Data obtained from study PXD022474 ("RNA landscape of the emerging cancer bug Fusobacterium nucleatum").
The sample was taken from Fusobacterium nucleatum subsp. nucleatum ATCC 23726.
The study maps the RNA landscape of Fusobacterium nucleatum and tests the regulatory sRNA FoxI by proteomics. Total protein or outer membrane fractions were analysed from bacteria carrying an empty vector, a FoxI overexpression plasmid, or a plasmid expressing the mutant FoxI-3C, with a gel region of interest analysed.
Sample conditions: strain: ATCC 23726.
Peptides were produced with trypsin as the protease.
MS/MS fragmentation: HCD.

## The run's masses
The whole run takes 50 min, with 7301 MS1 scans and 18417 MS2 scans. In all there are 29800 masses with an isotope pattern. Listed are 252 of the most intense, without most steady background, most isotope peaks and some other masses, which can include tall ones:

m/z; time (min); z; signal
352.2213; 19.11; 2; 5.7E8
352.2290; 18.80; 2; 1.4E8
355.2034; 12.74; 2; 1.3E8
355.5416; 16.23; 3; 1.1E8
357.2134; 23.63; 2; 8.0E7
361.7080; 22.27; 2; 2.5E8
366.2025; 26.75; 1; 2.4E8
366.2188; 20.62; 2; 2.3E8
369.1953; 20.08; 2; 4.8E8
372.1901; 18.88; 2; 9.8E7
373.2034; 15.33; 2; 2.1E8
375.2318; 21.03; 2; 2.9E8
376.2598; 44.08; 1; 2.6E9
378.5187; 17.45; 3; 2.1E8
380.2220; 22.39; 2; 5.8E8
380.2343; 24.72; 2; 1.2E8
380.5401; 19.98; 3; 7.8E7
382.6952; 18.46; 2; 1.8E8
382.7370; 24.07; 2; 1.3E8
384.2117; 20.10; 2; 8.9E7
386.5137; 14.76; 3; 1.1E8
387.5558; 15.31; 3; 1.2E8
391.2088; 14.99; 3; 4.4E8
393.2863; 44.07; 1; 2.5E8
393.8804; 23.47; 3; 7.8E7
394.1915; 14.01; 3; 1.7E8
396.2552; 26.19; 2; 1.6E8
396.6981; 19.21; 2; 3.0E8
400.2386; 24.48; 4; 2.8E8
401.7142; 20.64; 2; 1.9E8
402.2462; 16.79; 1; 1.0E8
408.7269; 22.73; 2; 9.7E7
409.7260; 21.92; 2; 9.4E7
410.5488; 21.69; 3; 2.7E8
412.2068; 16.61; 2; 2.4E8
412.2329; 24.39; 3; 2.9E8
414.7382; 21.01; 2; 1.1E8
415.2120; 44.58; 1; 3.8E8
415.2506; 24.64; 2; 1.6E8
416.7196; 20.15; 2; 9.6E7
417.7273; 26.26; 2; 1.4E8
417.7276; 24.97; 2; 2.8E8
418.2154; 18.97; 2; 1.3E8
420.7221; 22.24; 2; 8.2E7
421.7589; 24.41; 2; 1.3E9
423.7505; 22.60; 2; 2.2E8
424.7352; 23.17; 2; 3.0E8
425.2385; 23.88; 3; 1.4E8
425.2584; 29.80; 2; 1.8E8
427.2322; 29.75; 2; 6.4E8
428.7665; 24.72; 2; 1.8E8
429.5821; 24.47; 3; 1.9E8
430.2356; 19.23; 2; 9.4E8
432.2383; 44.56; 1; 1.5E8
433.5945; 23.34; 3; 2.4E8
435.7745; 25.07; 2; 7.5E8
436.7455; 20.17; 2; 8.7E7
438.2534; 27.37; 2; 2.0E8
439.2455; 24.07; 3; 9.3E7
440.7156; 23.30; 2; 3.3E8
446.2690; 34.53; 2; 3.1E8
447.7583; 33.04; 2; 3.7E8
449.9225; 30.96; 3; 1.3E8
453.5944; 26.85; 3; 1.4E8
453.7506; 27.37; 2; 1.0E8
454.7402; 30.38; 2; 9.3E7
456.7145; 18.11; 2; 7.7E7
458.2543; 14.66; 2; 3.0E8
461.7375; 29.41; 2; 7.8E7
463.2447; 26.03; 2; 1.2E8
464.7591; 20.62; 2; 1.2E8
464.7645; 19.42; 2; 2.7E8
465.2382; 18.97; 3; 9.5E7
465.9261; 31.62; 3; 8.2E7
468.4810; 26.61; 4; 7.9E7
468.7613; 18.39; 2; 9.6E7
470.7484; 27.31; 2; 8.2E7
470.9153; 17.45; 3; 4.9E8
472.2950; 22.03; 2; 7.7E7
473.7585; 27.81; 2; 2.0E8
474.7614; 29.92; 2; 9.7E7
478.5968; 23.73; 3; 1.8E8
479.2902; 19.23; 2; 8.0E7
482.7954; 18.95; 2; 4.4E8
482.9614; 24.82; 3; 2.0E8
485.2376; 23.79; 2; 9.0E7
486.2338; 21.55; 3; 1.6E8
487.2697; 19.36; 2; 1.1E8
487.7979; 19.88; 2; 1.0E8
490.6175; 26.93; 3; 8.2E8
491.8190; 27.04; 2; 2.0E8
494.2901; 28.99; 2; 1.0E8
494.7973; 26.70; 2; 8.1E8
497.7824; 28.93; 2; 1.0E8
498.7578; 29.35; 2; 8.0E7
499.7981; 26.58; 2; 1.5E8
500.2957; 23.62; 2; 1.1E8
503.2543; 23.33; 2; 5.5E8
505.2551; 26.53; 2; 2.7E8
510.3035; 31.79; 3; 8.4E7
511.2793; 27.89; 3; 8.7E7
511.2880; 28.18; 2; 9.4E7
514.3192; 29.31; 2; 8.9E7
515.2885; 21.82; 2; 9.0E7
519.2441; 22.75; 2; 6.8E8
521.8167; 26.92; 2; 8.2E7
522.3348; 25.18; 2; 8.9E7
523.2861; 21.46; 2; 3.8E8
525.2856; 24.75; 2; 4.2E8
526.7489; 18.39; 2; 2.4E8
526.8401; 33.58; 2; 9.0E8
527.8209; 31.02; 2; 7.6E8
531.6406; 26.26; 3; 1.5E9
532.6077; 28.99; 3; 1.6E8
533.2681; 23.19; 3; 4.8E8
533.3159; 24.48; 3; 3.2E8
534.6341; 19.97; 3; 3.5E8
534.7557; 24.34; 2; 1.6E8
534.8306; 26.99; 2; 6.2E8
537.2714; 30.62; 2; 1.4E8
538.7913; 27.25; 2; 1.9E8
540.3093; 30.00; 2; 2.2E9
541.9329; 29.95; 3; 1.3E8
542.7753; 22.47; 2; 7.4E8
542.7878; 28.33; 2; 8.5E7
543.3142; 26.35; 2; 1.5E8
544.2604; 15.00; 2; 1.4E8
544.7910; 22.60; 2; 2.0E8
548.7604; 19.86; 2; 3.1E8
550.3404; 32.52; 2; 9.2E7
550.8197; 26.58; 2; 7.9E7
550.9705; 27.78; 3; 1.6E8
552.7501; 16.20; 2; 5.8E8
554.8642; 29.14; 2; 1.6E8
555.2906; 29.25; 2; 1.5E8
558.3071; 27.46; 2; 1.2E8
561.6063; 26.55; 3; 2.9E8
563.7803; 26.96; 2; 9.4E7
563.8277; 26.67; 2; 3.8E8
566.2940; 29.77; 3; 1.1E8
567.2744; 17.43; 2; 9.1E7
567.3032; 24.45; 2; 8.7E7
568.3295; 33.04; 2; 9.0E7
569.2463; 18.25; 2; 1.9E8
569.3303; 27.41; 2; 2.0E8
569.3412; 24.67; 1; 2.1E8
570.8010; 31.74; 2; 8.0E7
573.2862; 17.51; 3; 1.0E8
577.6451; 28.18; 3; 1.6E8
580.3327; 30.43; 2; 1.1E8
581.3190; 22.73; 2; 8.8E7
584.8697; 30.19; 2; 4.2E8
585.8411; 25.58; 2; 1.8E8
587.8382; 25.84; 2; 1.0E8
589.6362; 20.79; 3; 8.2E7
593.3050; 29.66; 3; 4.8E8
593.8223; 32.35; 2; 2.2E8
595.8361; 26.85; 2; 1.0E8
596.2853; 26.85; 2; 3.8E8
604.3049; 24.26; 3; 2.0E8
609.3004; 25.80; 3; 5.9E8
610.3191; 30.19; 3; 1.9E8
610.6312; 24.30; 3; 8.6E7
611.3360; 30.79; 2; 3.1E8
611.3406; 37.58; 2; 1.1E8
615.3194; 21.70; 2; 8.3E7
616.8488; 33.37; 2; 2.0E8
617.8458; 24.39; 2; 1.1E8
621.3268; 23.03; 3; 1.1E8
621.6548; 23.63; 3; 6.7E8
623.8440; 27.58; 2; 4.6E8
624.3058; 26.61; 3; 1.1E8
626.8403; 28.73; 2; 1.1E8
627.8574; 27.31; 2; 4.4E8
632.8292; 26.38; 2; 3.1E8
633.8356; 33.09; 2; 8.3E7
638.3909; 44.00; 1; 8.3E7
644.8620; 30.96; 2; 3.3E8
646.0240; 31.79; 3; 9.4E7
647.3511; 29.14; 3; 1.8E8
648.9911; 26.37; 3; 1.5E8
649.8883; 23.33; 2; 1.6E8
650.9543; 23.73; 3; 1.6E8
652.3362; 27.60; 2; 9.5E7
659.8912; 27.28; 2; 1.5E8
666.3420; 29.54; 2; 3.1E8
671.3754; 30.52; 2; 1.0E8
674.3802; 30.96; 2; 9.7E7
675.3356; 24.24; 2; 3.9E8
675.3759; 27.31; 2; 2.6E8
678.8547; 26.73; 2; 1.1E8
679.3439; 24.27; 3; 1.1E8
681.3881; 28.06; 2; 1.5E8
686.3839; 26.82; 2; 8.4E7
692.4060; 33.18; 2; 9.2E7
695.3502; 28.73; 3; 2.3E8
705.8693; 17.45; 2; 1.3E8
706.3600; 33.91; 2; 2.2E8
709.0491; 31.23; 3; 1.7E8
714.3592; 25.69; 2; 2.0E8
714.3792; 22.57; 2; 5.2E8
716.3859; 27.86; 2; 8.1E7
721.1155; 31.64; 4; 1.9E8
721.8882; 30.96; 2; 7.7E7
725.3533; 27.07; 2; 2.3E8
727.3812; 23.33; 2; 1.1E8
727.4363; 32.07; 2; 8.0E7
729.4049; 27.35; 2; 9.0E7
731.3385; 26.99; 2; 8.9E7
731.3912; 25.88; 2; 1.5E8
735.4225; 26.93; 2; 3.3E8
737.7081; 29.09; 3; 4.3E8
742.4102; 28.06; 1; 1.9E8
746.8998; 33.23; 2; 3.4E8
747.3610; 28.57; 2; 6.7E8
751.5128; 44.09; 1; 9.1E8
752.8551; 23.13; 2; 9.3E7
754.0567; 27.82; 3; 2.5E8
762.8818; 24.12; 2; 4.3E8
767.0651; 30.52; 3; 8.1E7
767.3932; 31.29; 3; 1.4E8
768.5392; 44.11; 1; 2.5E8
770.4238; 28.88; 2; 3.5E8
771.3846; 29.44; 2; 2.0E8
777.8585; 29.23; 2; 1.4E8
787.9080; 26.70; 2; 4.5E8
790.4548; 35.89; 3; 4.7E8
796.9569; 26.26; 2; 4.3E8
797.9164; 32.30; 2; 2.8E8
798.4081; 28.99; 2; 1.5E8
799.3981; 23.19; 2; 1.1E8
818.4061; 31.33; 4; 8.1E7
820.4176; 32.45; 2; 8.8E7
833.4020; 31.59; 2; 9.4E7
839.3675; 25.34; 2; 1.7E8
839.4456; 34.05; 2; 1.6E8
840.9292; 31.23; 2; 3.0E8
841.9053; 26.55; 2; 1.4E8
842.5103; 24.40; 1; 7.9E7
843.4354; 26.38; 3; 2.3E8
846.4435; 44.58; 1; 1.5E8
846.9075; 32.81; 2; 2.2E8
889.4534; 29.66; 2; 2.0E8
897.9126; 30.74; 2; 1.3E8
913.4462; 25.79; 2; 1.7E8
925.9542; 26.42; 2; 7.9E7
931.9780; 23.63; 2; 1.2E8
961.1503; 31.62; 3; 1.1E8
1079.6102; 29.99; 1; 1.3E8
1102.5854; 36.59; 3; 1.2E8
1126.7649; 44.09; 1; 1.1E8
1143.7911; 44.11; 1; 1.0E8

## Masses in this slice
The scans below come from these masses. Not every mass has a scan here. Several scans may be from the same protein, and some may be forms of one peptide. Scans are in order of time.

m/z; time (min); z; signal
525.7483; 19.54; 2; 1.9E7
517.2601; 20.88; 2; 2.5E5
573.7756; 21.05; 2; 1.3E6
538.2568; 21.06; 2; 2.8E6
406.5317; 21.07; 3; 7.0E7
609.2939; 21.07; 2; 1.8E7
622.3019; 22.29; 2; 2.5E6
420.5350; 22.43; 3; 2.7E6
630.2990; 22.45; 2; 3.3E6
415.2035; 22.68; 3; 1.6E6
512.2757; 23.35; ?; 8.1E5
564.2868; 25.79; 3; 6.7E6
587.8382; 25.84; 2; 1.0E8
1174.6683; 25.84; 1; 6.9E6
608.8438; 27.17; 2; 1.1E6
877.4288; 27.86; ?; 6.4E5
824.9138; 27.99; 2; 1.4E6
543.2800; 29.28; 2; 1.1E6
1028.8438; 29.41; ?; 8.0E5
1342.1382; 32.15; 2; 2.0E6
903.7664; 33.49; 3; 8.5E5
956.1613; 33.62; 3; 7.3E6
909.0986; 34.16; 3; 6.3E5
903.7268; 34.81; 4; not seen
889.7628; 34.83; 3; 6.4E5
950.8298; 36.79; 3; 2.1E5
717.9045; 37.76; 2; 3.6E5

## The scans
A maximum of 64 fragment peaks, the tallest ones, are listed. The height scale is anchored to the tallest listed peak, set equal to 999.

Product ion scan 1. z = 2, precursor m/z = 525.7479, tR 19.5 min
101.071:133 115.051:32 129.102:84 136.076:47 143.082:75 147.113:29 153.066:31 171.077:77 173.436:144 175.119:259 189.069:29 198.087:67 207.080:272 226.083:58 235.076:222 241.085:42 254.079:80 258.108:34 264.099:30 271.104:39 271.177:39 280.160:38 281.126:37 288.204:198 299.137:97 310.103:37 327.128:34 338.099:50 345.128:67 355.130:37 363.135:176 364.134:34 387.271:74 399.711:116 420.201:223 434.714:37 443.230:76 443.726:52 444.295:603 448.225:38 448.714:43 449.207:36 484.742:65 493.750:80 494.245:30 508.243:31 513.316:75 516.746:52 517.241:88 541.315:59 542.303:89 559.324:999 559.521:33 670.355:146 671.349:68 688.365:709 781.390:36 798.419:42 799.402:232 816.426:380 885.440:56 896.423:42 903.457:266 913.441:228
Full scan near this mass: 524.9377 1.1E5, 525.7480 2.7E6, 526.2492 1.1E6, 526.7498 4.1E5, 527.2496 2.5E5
Peaks accounted for:
* 175.119 = y1
* 288.204 = y2
* 387.271 = y3
* 444.295 = y4
* 559.324 = y5
* 688.365 = y6
* 816.426 = y7
* 903.457 = y8
* 235.076 = b2
* 363.135 = b3
* 271.177 = y2-NH3
* 670.355 = y6-H2O
* 798.419 = y7-H2O
* 799.402 = y7-NH3
* 399.711 = y7-H2O^2
* 885.440 = y8-H2O
* 443.230 = y8-H2O^2
* 171.077 = b2-CH4SO
* 299.137 = b3-CH4SO
* 345.128 = b3-H2O
* 207.080 = a2
* 493.750 = parent-CH4SO^2
* 516.746 = parent-H2O^2
* 517.241 = parent-NH3^2
* 258.108 = internal QE
* 101.071 = immonium Q
Ranking:
1) M[Oxidation]SQEN[Deamidated]GVLR	confident, 99%
Protein: Ribosome-binding ATPase YchF (ychF, D5RB30)

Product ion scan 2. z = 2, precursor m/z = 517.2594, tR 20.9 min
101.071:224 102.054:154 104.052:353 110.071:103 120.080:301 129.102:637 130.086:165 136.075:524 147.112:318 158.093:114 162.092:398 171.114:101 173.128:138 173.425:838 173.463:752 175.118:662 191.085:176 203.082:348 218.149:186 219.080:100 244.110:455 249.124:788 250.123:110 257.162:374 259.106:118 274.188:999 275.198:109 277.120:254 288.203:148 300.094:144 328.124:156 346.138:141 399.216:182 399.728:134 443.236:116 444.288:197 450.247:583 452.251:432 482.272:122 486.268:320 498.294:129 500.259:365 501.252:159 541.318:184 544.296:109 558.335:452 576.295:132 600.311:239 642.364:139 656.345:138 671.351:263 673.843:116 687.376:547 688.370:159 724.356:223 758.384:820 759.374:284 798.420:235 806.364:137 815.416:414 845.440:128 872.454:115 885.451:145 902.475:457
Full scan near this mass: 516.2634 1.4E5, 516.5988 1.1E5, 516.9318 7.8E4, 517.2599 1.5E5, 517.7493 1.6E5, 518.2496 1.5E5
Against scan 1, the neutral mass is about 16.98 Da lighter. Recurring here: scan 1's y1, y2 and y4.
Peaks accounted for:
* 175.118 = y1
* 288.203 = y2
* 444.288 = y4
* 558.335 = y5
* 687.376 = y6
* 902.475 = y8
* 219.080 = b2
* 158.093 = y1-NH3
* 798.420 = y7-NH3
* 399.216 = y7-H2O^2
* 885.451 = y8-NH3
* 191.085 = a2
* 101.071 = immonium Q
* 102.054 = immonium E
* 104.052 = immonium M
Ranking:
1) MSQENGVLR	confident, 99%
Protein: Ribosome-binding ATPase YchF (ychF, D5RB30)

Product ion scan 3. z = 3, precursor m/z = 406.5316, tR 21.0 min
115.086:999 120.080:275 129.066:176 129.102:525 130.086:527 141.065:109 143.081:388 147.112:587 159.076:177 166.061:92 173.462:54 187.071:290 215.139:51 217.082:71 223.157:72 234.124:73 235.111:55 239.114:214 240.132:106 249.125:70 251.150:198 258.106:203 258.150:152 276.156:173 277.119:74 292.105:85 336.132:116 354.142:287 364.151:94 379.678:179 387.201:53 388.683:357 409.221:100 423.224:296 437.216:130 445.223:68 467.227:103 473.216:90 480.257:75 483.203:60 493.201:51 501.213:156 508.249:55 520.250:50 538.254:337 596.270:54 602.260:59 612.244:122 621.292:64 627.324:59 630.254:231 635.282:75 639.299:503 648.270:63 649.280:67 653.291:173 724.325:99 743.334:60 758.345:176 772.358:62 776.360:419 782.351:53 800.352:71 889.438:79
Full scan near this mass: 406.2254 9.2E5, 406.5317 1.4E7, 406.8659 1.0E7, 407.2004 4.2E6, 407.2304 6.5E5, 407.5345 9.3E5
Peaks accounted for:
* 147.112 = y1
* 276.156 = y2
* 423.224 = y3
* 538.254 = y4
* 639.299 = y5
* 776.360 = y6
* 388.683 = y6^2
* 889.438 = y7
* 445.223 = y7^2
* 143.081 = b2
* 129.102 = y1-H2O
* 130.086 = y1-NH3
* 258.150 = y2-H2O
* 520.250 = y4-H2O
* 621.292 = y5-H2O
* 758.345 = y6-H2O
* 379.678 = y6-H2O^2
* 115.086 = a2
* 129.066 = internal AG
* 159.076 = internal GE-CO
* 187.071 = internal GE
* 217.082 = internal TD
* 223.157 = internal IH-CO
* 239.114 = internal HT
* 249.125 = internal FE-CO
* 251.150 = internal IH
* 277.119 = internal FE
* 336.132 = internal HTD-H2O
* 354.142 = internal HTD
* 364.151 = internal TDF
* 437.216 = internal GEIH
* 467.227 = internal IHTD
* 501.213 = internal HTDF
* 120.080 = immonium F
Ranking:
1) AAGEIHTDFEK	confident, 99%
Protein: Ribosome-binding ATPase YchF (ychF, D5RB30)

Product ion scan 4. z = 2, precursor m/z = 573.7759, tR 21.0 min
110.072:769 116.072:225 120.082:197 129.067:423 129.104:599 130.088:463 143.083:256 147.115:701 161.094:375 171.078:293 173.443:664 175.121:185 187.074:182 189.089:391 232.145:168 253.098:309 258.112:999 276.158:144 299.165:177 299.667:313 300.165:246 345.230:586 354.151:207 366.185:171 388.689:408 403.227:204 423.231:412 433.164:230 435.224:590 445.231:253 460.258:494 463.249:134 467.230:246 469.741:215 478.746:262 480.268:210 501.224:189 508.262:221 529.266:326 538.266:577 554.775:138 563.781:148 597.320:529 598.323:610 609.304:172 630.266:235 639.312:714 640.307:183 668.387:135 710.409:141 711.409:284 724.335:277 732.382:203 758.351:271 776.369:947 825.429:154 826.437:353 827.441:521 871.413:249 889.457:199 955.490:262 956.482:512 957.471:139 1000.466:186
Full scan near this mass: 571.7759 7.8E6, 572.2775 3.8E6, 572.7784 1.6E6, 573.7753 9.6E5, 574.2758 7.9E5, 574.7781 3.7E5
Against scan 3, this peptide measures about 71.04 Da lighter. The two peak together, so the shorter may have broken off the longer in the ion source. The peaks in common include that scan's y1, y2, y3, y5, y6, y6^2, y7 and y7^2.
Peaks accounted for:
* 147.115 = y1
* 276.158 = y2
* 423.231 = y3
* 639.312 = y5
* 776.369 = y6
* 388.689 = y6^2
* 889.457 = y7
* 445.231 = y7^2
* 538.266 = y9^2
* 129.067 = b2
* 258.112 = b3
* 508.262 = b5
* 609.304 = b6
* 724.335 = b7
* 871.413 = b8
* 129.104 = y1-H2O
* 130.088 = y1-NH3
* 758.351 = y6-H2O
* 529.266 = y9-H2O^2
* 467.230 = internal IHTD
* 110.072 = immonium H
* 120.082 = immonium F
Ranking:
1) AGEIHTDFEK	confident, 99%
Protein: Ribosome-binding ATPase YchF (ychF, D5RB30)

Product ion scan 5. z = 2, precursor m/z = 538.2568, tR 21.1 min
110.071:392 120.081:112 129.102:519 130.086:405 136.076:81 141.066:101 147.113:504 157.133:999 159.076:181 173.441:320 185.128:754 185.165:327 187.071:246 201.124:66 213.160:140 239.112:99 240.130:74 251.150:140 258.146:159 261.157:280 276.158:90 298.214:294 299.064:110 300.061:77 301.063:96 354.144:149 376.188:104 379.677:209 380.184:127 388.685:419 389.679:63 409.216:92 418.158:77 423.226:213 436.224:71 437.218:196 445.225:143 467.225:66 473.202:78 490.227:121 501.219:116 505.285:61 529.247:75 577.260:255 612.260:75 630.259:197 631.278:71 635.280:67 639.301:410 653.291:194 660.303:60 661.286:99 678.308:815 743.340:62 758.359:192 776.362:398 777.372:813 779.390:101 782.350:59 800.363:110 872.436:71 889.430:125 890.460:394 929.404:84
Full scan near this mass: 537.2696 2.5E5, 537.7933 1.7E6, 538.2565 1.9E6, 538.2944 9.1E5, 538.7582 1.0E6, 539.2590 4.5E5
Compared with scan 4, the neutral mass is about 71.04 Da lighter. The two peak together, so the shorter may have broken off the longer in the ion source. Recurring here: scan 4's y1, y2, y3, y5, y6, y6^2 and y7^2. Moved by the same mass: that scan's b3 to 187.071 (b2 here), b5 to 437.218 (b4 here), b7 to 653.291 (b6 here), b8 to 800.363 (b7 here).
Peaks accounted for:
* 147.113 = y1
* 276.158 = y2
* 423.226 = y3
* 639.301 = y5
* 776.362 = y6
* 388.685 = y6^2
* 889.430 = y7
* 445.225 = y7^2
* 187.071 = b2
* 437.218 = b4
* 653.291 = b6
* 800.363 = b7
* 929.404 = b8
* 129.102 = y1-H2O
* 130.086 = y1-NH3
* 258.146 = y2-H2O
* 758.359 = y6-H2O
* 379.677 = y6-H2O^2
* 436.224 = y7-H2O^2
* 635.280 = b6-H2O
* 782.350 = b7-H2O
* 159.076 = a2
* 529.247 = parent-H2O^2
* 354.144 = internal HTD
* 467.225 = internal IHTD
* 110.071 = immonium H
* 120.081 = immonium F
Ranking:
1) GEIHTDFEK	confident, 99%
Protein: Ribosome-binding ATPase YchF (ychF, D5RB30)

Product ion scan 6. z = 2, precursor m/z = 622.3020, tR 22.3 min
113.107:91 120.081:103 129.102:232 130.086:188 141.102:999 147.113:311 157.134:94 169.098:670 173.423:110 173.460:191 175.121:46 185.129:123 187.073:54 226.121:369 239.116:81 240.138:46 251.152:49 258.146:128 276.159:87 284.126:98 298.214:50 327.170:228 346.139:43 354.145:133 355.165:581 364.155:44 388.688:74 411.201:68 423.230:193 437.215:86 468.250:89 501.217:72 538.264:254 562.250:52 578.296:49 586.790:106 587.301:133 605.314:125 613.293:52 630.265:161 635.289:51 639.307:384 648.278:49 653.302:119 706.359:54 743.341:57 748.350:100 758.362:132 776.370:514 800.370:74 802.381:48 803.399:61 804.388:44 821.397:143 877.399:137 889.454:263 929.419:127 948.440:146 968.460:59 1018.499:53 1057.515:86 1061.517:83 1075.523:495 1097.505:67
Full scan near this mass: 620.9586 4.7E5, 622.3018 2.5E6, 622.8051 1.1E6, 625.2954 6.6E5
Against scan 3, this peptide measures about 26.02 Da heavier. Shared peaks include scan 3's y1, y2, y3, y5, y6, y6^2 and y7. Shifted by that mass: scan 3's b2 to 169.098.
Peaks accounted for:
* 147.113 = y1
* 276.159 = y2
* 423.230 = y3
* 639.307 = y5
* 776.370 = y6
* 388.688 = y6^2
* 889.454 = y7
* 1018.499 = y8
* 1075.523 = y9
* 538.264 = y9^2
* 169.098 = b2
* 226.121 = b3
* 355.165 = b4
* 468.250 = b5
* 605.314 = b6
* 706.359 = b7
* 821.397 = b8
* 411.201 = b8^2
* 968.460 = b9
* 1097.505 = b10
* 129.102 = y1-H2O
* 130.086 = y1-NH3
* 258.146 = y2-H2O
* 758.362 = y6-H2O
* 1057.515 = y9-H2O
* 587.301 = b6-H2O
* 141.102 = a2
* 327.170 = a4
* 187.073 = internal GE
* 239.116 = internal HT
* 251.152 = internal IH
* 354.145 = internal HTD
* 364.155 = internal TDF
* 501.217 = internal HTDF
* 120.081 = immonium F
Ranking:
1) [Delta:H(2)C(2)]-AAGEIHTDFEK	leaning, 80%
Protein: Ribosome-binding ATPase YchF (ychF, D5RB30), if the peptide is right

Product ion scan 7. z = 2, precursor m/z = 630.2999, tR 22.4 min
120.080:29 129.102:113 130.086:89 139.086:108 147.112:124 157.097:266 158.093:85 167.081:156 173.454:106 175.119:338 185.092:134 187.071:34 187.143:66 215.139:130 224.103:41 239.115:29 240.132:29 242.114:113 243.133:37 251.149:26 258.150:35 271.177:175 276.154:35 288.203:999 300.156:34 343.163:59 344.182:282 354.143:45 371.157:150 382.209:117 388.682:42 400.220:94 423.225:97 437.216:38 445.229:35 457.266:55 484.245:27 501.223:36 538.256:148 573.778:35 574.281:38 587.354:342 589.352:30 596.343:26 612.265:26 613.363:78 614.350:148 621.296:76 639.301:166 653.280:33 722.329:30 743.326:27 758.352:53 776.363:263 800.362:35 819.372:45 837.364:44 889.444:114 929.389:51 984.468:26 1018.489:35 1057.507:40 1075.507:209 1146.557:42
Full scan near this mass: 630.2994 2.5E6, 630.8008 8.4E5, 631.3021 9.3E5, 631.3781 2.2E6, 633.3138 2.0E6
Compared with scan 3, this peptide measures about 42.01 Da heavier. The peaks in common include scan 3's y2, y3, y4, y5, y6, y6^2, y7 and y7^2. Moved by the same mass: that scan's b2 to 185.092.
Peaks accounted for:
* 147.112 = y1
* 276.154 = y2
* 423.225 = y3
* 538.256 = y4
* 639.301 = y5
* 776.363 = y6
* 388.682 = y6^2
* 889.444 = y7
* 445.229 = y7^2
* 1018.489 = y8
* 1075.507 = y9
* 1146.557 = y10
* 573.778 = y10^2
* 185.092 = b2
* 242.114 = b3
* 371.157 = b4
* 484.245 = b5
* 621.296 = b6
* 837.364 = b8
* 129.102 = y1-H2O
* 130.086 = y1-NH3
* 258.150 = y2-H2O
* 758.352 = y6-H2O
* 501.223 = y8-NH3^2
* 1057.507 = y9-H2O
* 167.081 = b2-H2O
* 224.103 = b3-H2O
* 819.372 = b8-H2O
* 157.097 = a2
* 343.163 = a4
* 187.071 = internal GE
* 215.139 = internal EI-CO
* 239.115 = internal HT
* 243.133 = internal EI
* 251.149 = internal IH
* 300.156 = internal GEI
* 354.143 = internal HTD
* 437.216 = internal GEIH
* 120.080 = immonium F
* 574.281 = y10^2 M+1
Ranking:
1) [Acetyl]-AAGEIHTDFEK	fairly confident, 85%
Protein: Ribosome-binding ATPase YchF (ychF, D5RB30)

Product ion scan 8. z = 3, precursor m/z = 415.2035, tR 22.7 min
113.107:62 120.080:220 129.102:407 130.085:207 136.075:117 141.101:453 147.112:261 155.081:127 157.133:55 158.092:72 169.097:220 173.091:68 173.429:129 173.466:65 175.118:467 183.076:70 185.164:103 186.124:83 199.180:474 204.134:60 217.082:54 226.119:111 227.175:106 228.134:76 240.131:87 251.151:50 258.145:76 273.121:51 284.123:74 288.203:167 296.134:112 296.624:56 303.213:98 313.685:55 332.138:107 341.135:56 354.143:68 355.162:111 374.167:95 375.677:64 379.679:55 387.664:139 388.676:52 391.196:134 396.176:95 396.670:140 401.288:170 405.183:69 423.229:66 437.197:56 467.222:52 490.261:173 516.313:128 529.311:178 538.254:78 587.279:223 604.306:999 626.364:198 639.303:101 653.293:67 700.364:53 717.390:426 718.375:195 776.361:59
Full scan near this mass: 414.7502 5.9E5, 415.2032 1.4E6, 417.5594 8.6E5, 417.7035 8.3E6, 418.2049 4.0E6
Compared with scan 3, the neutral mass is about 26.02 Da heavier. The peaks in common include that scan's y1, y3, y4, y5, y6 and y6^2. Shifted by that mass: that scan's b2 to 169.097.
Peaks accounted for:
* 147.112 = y1
* 423.229 = y3
* 538.254 = y4
* 639.303 = y5
* 776.361 = y6
* 388.676 = y6^2
* 169.097 = b2
* 226.119 = b3
* 355.162 = b4
* 129.102 = y1-H2O
* 130.085 = y1-NH3
* 258.145 = y2-H2O
* 379.679 = y6-H2O^2
* 141.101 = a2
* 354.143 = internal HTD
* 120.080 = immonium F
Ranking:
1) [Delta:H(2)C(2)]-AAGEIHTDFEK	leaning, 80%
Protein: Ribosome-binding ATPase YchF (ychF, D5RB30), if the peptide is right

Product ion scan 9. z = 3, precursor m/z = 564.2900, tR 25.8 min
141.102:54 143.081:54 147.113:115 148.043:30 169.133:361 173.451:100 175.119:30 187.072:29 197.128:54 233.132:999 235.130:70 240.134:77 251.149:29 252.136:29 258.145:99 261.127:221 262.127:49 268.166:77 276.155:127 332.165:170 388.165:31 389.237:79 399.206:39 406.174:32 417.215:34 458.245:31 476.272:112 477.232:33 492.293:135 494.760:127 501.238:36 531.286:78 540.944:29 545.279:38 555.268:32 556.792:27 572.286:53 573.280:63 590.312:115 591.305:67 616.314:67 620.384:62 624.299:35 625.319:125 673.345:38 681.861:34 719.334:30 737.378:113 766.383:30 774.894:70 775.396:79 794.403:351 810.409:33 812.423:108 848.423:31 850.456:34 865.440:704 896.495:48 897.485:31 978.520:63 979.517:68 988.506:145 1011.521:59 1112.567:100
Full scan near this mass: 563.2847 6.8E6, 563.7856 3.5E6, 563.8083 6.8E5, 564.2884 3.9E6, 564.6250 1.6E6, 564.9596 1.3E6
Against scan 3, the neutral mass is about 473.28 Da heavier. Shared peaks include scan 3's b2. Moved by the same mass, divided by the ion's charge: that scan's y1 to 620.384 (y5 here), y3 to 896.495 (y7 here), y4 to 1011.521 (y8 here), y5 to 1112.567 (y9 here), y6^2 to 625.319 (y10^2 here).
Peaks accounted for:
* 175.119 = y1
* 492.293 = y4
* 620.384 = y5
* 896.495 = y7
* 1011.521 = y8
* 1112.567 = y9
* 556.792 = y9^2
* 625.319 = y10^2
* 681.861 = y11^2
* 774.894 = y13^2
* 810.409 = y14^2
* 143.081 = b2
* 616.314 = y10-H2O^2
* 673.345 = y11-NH3^2
* 737.378 = y12-H2O^2
* 766.383 = y13-NH3^2
* 775.396 = y13^2 M+1
Ranking:
1) AAGEIHTDFEKGFIR	confident, 99%
Protein: Ribosome-binding ATPase YchF (ychF, D5RB30)
Probable second peptide in the scan: M[Oxidation]IAGFNSIEK, charge 2, m/z 563.28; its peaks: y1 147.113, b2 261.127, y2 276.155, b3 332.165, y3 389.237, y4 476.272, y5 590.312, y7 794.403, y8 865.440, y9 978.520

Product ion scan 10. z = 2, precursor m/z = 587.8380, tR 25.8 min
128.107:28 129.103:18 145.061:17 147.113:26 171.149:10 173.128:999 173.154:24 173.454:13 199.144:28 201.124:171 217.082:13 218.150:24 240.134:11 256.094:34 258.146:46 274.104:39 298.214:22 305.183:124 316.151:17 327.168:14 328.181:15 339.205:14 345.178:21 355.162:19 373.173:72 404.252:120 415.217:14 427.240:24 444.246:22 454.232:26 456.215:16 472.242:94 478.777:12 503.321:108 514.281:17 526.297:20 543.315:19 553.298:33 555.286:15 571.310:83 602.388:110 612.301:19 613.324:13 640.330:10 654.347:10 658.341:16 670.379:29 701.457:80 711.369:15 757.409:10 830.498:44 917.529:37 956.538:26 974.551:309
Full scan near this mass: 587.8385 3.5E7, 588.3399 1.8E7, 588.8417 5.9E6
Peaks accounted for:
* 147.113 = y1
* 218.150 = y2
* 305.183 = y3
* 404.252 = y4
* 503.321 = y5
* 602.388 = y6
* 701.457 = y7
* 830.498 = y8
* 917.529 = y9
* 974.551 = y10
* 201.124 = b2
* 258.146 = b3
* 345.178 = b4
* 129.103 = y1-H2O
* 956.538 = y10-H2O
* 478.777 = y10-H2O^2
* 240.134 = b3-H2O
* 327.168 = b4-H2O
* 456.215 = b5-H2O
* 555.286 = b6-H2O
* 654.347 = b7-H2O
* 173.128 = a2
* 145.061 = internal GS
* 171.149 = internal VV-CO
* 199.144 = internal VV
* 217.082 = internal SE
* 256.094 = internal GSE-H2O
* 274.104 = internal GSE
* 298.214 = internal VVV
* 316.151 = internal SEV
* 373.173 = internal GSEV
* 415.217 = internal SEVV
Ranking:
1) SIGSEVVVVSAK	confident, 99%
Protein: Ribosome-binding ATPase YchF (ychF, D5RB30)

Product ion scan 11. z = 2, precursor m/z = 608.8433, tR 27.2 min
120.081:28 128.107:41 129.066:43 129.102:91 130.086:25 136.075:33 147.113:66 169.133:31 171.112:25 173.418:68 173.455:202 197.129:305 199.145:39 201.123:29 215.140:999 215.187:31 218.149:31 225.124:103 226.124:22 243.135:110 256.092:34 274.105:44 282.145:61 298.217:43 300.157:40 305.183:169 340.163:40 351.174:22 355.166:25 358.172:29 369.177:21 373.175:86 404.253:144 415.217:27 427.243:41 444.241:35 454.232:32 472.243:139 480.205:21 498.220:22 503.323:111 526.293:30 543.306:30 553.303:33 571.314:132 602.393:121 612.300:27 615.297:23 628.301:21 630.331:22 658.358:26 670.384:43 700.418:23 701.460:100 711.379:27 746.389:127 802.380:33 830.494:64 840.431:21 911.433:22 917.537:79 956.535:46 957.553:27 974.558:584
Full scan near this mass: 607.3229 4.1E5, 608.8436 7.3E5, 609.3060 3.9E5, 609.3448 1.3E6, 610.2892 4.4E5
Against scan 10, this peptide measures about 42.01 Da heavier. Recurring here: that scan's y3, y4, y5, y6, y7, y8, y9 and y10. Shifted by that mass: that scan's b2 to 243.135, b3 to 300.157.
Peaks accounted for:
* 147.113 = y1
* 218.149 = y2
* 305.183 = y3
* 404.253 = y4
* 503.323 = y5
* 602.393 = y6
* 701.460 = y7
* 830.494 = y8
* 917.537 = y9
* 974.558 = y10
* 243.135 = b2
* 300.157 = b3
* 615.297 = b6
* 129.102 = y1-H2O
* 130.086 = y1-NH3
* 201.123 = y2-NH3
* 956.535 = y10-H2O
* 225.124 = b2-H2O
* 282.145 = b3-H2O
* 369.177 = b4-H2O
* 498.220 = b5-H2O
* 215.140 = a2
* 171.112 = internal IG
* 199.145 = internal VV
* 256.092 = internal GSE-H2O
* 274.105 = internal GSE
* 373.175 = internal GSEV
Ranking:
1) [Acetyl]-SIGSEVVVVSAK	leaning, 70%
Protein: Ribosome-binding ATPase YchF (ychF, D5RB30), if the peptide is right

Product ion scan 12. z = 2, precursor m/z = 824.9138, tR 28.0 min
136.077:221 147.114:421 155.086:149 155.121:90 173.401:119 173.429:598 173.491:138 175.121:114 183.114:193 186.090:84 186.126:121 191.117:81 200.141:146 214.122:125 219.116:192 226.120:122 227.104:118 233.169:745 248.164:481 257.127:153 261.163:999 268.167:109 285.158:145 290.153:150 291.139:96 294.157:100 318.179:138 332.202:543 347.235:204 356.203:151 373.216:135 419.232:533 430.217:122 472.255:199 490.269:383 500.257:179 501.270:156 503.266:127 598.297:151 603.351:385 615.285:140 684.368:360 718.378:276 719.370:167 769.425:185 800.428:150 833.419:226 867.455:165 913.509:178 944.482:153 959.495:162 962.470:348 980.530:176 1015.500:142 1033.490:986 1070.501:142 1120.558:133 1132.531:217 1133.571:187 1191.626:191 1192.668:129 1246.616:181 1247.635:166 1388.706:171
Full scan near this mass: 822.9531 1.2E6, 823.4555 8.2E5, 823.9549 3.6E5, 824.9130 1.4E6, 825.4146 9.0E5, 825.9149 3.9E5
Peaks accounted for:
* 147.114 = y1
* 318.179 = y3
* 419.232 = y4
* 490.269 = y5
* 603.351 = y6
* 718.378 = y7
* 833.419 = y8
* 962.470 = y9
* 1033.490 = y10
* 1132.531 = y11
* 1246.616 = y12
* 261.163 = b2
* 332.202 = b3
* 1388.706 = b14
* 472.255 = y5-H2O
* 615.285 = y12-NH3^2
* 500.257 = b5-NH3
* 233.169 = a2
* 186.090 = internal AN
* 186.126 = internal NV-CO
* 214.122 = internal NV
* 219.116 = internal FA
* 257.127 = internal AAN
* 285.158 = internal ANV
* 290.153 = internal FAA
Ranking:
1) IFAANVAEDDLATGNK	fairly confident, 95%
Protein: Ribosome-binding ATPase YchF (ychF, D5RB30)

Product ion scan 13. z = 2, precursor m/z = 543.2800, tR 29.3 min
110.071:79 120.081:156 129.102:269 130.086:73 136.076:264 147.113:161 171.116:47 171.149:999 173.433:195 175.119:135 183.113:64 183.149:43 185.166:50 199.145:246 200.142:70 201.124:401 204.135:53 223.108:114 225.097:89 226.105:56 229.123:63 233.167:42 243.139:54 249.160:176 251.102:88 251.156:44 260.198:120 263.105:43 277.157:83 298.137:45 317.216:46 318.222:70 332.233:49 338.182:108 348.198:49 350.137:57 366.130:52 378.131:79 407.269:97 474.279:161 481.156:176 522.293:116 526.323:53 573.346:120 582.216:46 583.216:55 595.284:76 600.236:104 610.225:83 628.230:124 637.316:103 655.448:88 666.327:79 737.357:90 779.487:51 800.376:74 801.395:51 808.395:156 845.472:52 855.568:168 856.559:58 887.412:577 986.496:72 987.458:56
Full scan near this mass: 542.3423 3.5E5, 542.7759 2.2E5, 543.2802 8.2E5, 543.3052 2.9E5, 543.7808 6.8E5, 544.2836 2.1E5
Peaks accounted for:
* 147.113 = y1
* 260.198 = y2
* 407.269 = y3
* 522.293 = y4
* 637.316 = y5
* 800.376 = y6
* 887.412 = y7
* 986.496 = y8
* 199.145 = b2
* 129.102 = y1-H2O
* 130.086 = y1-NH3
* 171.149 = a2
* 366.130 = internal SYD
* 378.131 = internal DDF
* 481.156 = internal SYDD
* 120.081 = immonium F
* 136.076 = immonium Y
Ranking:
1) VVSYDDFIK	confident, 99%
Protein: Ribosome-binding ATPase YchF (ychF, D5RB30) (or a close relative)

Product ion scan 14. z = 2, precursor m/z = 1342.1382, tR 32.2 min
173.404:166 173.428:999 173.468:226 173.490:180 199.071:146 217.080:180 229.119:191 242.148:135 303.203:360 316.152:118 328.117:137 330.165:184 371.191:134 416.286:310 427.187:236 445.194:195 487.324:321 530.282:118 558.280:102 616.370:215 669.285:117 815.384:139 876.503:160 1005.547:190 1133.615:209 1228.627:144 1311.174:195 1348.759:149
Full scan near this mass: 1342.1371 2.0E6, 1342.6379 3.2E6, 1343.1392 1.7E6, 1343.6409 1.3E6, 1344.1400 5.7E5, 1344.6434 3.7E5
Peaks accounted for:
* 303.203 = y3
* 416.286 = y4
* 487.324 = y5
* 616.370 = y6
* 1005.547 = y9
* 1133.615 = y10
* 1348.759 = y12
* 229.119 = b2
* 316.152 = b3
* 445.194 = b4
* 558.280 = b5
* 815.384 = b7
* 427.187 = b4-H2O
* 530.282 = a5
* 199.071 = internal ES-H2O
* 217.080 = internal ES
* 242.148 = internal LQ
* 330.165 = internal SEL
* 371.191 = internal ELQ
Ranking:
1) VESELQEM[Oxidation]DEESKQEFLEALGVK	confident, 99%
Protein: Ribosome-binding ATPase YchF (ychF, D5RB30)

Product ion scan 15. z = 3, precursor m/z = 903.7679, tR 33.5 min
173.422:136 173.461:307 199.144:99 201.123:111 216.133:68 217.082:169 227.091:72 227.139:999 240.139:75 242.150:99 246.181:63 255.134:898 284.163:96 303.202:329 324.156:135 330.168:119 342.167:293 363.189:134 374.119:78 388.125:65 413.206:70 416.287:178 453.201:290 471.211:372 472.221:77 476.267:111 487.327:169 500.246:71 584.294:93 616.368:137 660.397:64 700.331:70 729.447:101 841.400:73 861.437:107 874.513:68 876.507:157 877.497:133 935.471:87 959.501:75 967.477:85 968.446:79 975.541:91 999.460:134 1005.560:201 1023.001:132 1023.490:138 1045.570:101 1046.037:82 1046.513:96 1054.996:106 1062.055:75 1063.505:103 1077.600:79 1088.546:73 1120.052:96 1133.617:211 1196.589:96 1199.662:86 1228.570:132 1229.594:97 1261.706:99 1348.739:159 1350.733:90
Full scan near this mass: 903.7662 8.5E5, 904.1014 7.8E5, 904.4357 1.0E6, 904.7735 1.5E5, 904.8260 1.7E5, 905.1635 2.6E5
Compared with scan 14, the neutral mass is about 26.02 Da heavier. Recurring here: that scan's y3, y4, y5, y6, y9, y10 and y12. Moved by the same mass: scan 14's b2 to 255.134, b3 to 342.167, b4 to 471.211, b5 to 584.294, b7 to 841.400.
Peaks accounted for:
* 246.181 = y2
* 303.202 = y3
* 416.287 = y4
* 487.327 = y5
* 616.368 = y6
* 729.447 = y7
* 876.507 = y8
* 1005.560 = y9
* 1133.617 = y10
* 1261.706 = y11
* 1348.739 = y12
* 861.437 = y15^2
* 999.460 = y17^2
* 1063.505 = y18^2
* 1120.052 = y19^2
* 255.134 = b2
* 342.167 = b3
* 471.211 = b4
* 584.294 = b5
* 841.400 = b7
* 967.477 = y17-CH4SO^2
* 1054.996 = y18-NH3^2
* 324.156 = b3-H2O
* 453.201 = b4-H2O
* 227.139 = a2
* 216.133 = internal SK
* 217.082 = internal ES
* 242.150 = internal LQ
* 330.168 = internal SEL
* 374.119 = internal DEE
Ranking:
1) [Delta:H(2)C(2)]-VESELQEM[Oxidation]DEESKQEFLEALGVK	fairly confident, 90%
Protein: Ribosome-binding ATPase YchF (ychF, D5RB30)

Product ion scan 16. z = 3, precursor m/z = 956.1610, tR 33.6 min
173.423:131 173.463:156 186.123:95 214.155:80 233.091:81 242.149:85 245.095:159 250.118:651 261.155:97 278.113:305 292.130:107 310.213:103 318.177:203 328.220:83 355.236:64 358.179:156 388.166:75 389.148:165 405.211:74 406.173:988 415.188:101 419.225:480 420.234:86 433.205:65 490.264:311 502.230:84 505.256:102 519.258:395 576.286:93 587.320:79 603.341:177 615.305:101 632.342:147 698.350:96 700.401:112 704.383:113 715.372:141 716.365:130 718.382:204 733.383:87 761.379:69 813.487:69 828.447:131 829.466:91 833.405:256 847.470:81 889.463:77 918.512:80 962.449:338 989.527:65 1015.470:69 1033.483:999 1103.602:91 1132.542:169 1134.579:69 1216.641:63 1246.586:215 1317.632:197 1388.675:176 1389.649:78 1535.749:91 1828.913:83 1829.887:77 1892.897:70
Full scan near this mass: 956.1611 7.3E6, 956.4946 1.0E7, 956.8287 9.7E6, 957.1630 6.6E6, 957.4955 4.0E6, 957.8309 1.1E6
Relative to scan 12, the neutral mass is about 1217.65 Da heavier. Recurring here: that scan's y4, y5, y6, y7, y8, y9, y10 and y11.
Peaks accounted for:
* 261.155 = y2
* 318.177 = y3
* 419.225 = y4
* 490.264 = y5
* 603.341 = y6
* 718.382 = y7
* 833.405 = y8
* 962.449 = y9
* 1033.483 = y10
* 1132.542 = y11
* 1246.586 = y12
* 1317.632 = y13
* 1388.675 = y14
* 1535.749 = y15
* 1892.897 = y18
* 278.113 = b2
* 406.173 = b3
* 519.258 = b4
* 632.342 = b5
* 733.383 = b6
* 1015.470 = y10-H2O
* 1828.913 = y18-CH4SO
* 388.166 = b3-H2O
* 389.148 = b3-NH3
* 502.230 = b4-NH3
* 615.305 = b5-NH3
* 715.372 = b6-H2O
* 716.365 = b6-NH3
* 828.447 = b7-H2O
* 250.118 = a2
* 214.155 = internal QL-CO
* 242.149 = internal QL
* 245.095 = internal PM[Oxidation]
* 292.130 = internal YQ
* 355.236 = internal QLL
* 358.179 = internal PM[Oxidation]I
* 405.211 = internal YQL
* 576.286 = internal PM[Oxidation]IFA
Ranking:
1) NYQLLTLKPM[Oxidation]IFAANVAEDDLATGNK	confident, 99%
Protein: Ribosome-binding ATPase YchF (ychF, D5RB30)

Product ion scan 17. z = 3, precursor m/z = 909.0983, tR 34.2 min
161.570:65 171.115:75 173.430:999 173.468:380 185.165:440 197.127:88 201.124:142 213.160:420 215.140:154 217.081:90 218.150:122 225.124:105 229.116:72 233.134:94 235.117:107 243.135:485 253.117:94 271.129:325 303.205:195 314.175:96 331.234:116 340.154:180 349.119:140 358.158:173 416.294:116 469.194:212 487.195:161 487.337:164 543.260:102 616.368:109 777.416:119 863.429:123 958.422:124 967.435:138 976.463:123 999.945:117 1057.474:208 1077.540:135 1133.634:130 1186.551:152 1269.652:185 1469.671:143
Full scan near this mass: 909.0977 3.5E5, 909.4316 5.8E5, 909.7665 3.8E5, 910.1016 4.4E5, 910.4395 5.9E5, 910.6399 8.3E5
Peaks accounted for:
* 303.205 = y3
* 416.294 = y4
* 616.368 = y6
* 1133.634 = y10
* 271.129 = b2
* 358.158 = b3
* 487.195 = b4
* 253.117 = b2-H2O
* 340.154 = b3-H2O
* 469.194 = b4-H2O
* 243.135 = a2
Ranking:
1) [Acetyl]-VESELQEM[Oxidation]DEESKQEFLEALGVK	doubtful, 35%
Protein: Ribosome-binding ATPase YchF (ychF, D5RB30), if the peptide is right

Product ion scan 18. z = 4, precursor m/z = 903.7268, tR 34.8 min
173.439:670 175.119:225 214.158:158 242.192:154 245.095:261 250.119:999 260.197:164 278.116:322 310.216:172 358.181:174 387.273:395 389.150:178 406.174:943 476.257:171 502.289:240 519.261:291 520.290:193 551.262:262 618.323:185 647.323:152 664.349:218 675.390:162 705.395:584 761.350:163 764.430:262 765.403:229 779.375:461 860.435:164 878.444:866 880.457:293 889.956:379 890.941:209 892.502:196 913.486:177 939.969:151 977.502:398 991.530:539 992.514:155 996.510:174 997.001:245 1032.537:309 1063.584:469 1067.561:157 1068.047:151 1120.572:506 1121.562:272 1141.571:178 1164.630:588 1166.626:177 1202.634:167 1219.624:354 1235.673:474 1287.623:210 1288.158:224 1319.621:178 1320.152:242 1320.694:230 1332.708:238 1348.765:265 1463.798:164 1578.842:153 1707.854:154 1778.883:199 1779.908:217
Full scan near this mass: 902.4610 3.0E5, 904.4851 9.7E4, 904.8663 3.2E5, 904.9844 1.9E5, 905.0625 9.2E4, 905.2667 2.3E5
Against scan 16, the neutral mass is about 745.42 Da heavier. The peaks in common include scan 16's b2, b3 and b4. Shifted by that mass: scan 16's y3 to 1063.584 (y9 here), y4 to 1164.630 (y10 here), y5 to 1235.673 (y11 here), y6 to 1348.765 (y12 here), y7 to 1463.798 (y13 here).
Peaks accounted for:
* 175.119 = y1
* 387.273 = y3
* 502.289 = y4
* 764.430 = y6
* 1063.584 = y9
* 1164.630 = y10
* 1235.673 = y11
* 1348.765 = y12
* 1463.798 = y13
* 1578.842 = y14
* 1707.854 = y15
* 1778.883 = y16
* 889.956 = y16^2
* 996.510 = y18^2
* 1067.561 = y20^2
* 1166.626 = y31^3
* 278.116 = b2
* 406.174 = b3
* 519.261 = b4
* 389.150 = b3-NH3
* 250.119 = a2
* 358.181 = internal PM[Oxidation]I
* 647.323 = internal PM[Oxidation]IFAA
Ranking:
1) NYQLLTLKPM[Oxidation]IFAANVAEDDLATGNKYVDLVR	confident, 99%
Protein: Ribosome-binding ATPase YchF (ychF, D5RB30)

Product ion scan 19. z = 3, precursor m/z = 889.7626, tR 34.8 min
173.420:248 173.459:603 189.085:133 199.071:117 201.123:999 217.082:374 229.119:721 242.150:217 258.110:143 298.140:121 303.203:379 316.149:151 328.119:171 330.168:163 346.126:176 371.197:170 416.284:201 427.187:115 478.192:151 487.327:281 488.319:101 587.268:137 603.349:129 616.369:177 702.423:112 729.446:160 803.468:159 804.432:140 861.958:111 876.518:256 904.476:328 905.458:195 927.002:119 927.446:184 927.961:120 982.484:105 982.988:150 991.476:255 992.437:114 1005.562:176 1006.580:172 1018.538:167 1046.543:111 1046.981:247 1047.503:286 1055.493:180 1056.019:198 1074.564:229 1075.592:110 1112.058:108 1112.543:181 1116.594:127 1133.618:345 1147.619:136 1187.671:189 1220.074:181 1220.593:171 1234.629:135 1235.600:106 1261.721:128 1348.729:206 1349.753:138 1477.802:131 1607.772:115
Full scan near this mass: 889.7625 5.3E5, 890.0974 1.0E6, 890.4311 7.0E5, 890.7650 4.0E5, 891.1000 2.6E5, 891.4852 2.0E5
Against scan 14, this peptide measures about 16.00 Da lighter. The peaks in common include scan 14's b3, y3, y4, y5, y6, y9, y10 and y12.
Peaks accounted for:
* 303.203 = y3
* 416.284 = y4
* 487.327 = y5
* 616.369 = y6
* 729.446 = y7
* 876.518 = y8
* 1005.562 = y9
* 1133.618 = y10
* 1261.721 = y11
* 1348.729 = y12
* 1477.802 = y13
* 991.476 = y17^2
* 1055.493 = y18^2
* 1112.058 = y19^2
* 1220.074 = y21^2
* 229.119 = b2
* 316.149 = b3
* 1116.594 = y10-NH3
* 982.484 = y17-H2O^2
* 1046.981 = y18-NH3^2
* 298.140 = b3-H2O
* 427.187 = b4-H2O
* 201.123 = a2
* 189.085 = internal ES-CO
* 199.071 = internal ES-H2O
* 217.082 = internal ES
* 242.150 = internal LQ
* 258.110 = internal QE
* 330.168 = internal SEL
* 346.126 = internal ESE
* 982.988 = y17-H2O^2 M+1
Ranking:
1) VESELQEMDEESKQEFLEALGVK	confident, 99%
Protein: Ribosome-binding ATPase YchF (ychF, D5RB30)

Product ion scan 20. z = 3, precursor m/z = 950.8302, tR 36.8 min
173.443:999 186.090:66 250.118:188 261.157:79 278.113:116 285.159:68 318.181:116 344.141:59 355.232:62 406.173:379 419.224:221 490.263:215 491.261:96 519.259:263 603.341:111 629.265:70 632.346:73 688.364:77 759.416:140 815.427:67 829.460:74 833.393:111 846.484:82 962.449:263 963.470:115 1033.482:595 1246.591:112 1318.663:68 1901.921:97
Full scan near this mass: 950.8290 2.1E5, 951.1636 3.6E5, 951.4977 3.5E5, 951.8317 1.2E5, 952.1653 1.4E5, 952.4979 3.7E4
Relative to scan 16, the neutral mass is about 15.99 Da lighter. Shared peaks include scan 16's y3, y4, y5, y6, y8, y9, y10 and y12.
Peaks accounted for:
* 261.157 = y2
* 318.181 = y3
* 419.224 = y4
* 490.263 = y5
* 603.341 = y6
* 833.393 = y8
* 962.449 = y9
* 1033.482 = y10
* 1246.591 = y12
* 278.113 = b2
* 406.173 = b3
* 519.259 = b4
* 632.346 = b5
* 846.484 = b7
* 829.460 = b7-NH3
* 250.118 = a2
* 491.261 = a4
* 285.159 = internal ANV
* 355.232 = internal QLL
Ranking:
1) NYQLLTLKPMIFAANVAEDDLATGNK	confident, 99%
Protein: Ribosome-binding ATPase YchF (ychF, D5RB30)

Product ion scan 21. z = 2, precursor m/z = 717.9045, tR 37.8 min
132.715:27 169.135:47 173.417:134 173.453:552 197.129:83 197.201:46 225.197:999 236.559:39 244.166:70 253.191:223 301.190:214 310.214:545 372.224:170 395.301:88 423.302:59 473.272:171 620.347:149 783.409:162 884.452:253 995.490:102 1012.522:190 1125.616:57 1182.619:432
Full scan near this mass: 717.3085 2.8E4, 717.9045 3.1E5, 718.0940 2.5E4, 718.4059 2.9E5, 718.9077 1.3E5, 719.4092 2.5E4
Peaks accounted for:
* 244.166 = y2
* 301.190 = y3
* 372.224 = y4
* 473.272 = y5
* 620.347 = y6
* 783.409 = y7
* 884.452 = y8
* 1012.522 = y9
* 1125.616 = y10
* 1182.619 = y11
* 253.191 = b2
* 310.214 = b3
* 423.302 = b4
* 995.490 = y9-NH3
* 225.197 = a2
* 395.301 = a4
Ranking:
1) [Delta:H(2)C(2)]-LLGLQTYFTAGPK	fairly confident, 85%
Protein: Ribosome-binding ATPase YchF (ychF, D5RB30)

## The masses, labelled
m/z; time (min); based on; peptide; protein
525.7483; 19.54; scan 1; M[Oxidation]SQEN[Deamidated]GVLR; ychF
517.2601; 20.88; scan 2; MSQENGVLR; ychF
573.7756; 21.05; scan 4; AGEIHTDFEK; ychF
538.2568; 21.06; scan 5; GEIHTDFEK; ychF
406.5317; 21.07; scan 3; AAGEIHTDFEK; ychF
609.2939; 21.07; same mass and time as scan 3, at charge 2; AAGEIHTDFEK; ychF
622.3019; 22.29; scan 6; [Delta:H(2)C(2)]-AAGEIHTDFEK (uncertain); ychF, if the peptide is right
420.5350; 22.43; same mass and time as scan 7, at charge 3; [Acetyl]-AAGEIHTDFEK; ychF
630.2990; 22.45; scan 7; [Acetyl]-AAGEIHTDFEK; ychF
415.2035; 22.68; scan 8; [Delta:H(2)C(2)]-AAGEIHTDFEK (uncertain); ychF, if the peptide is right
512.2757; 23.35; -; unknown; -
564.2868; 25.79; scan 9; AAGEIHTDFEKGFIR; ychF
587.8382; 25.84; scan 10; SIGSEVVVVSAK; ychF
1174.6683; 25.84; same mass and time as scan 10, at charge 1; SIGSEVVVVSAK; ychF
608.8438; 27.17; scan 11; [Acetyl]-SIGSEVVVVSAK (uncertain); ychF, if the peptide is right
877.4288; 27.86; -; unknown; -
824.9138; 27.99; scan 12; IFAANVAEDDLATGNK; ychF
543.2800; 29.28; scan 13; VVSYDDFIK; ychF (or a close relative)
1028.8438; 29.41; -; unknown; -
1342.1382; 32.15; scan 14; VESELQEM[Oxidation]DEESKQEFLEALGVK; ychF
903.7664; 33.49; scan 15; [Delta:H(2)C(2)]-VESELQEM[Oxidation]DEESKQEFLEALGVK; ychF
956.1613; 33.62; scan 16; NYQLLTLKPM[Oxidation]IFAANVAEDDLATGNK; ychF
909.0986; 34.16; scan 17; [Acetyl]-VESELQEM[Oxidation]DEESKQEFLEALGVK (only a guess); ychF, if the peptide is right
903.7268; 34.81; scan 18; NYQLLTLKPM[Oxidation]IFAANVAEDDLATGNKYVDLVR; ychF
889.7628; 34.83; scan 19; VESELQEMDEESKQEFLEALGVK; ychF
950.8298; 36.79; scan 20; NYQLLTLKPMIFAANVAEDDLATGNK; ychF
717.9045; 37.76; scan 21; [Delta:H(2)C(2)]-LLGLQTYFTAGPK; ychF

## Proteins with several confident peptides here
- Scans 1, 2, 3, 4, 5, 7, 9, 10, 12, 13, 14, 15, 16, 18, 19, 20 and 21: 12 peptides of Ribosome-binding ATPase YchF (ychF, D5RB30). These scans cover residues 193-224, 229-263, 277-289, 305-319, 322-330 and 336-344 of its 364 residues. 1 of the peptides could also come from a close relative. Scans 6, 8, 11 and 17 may belong here too.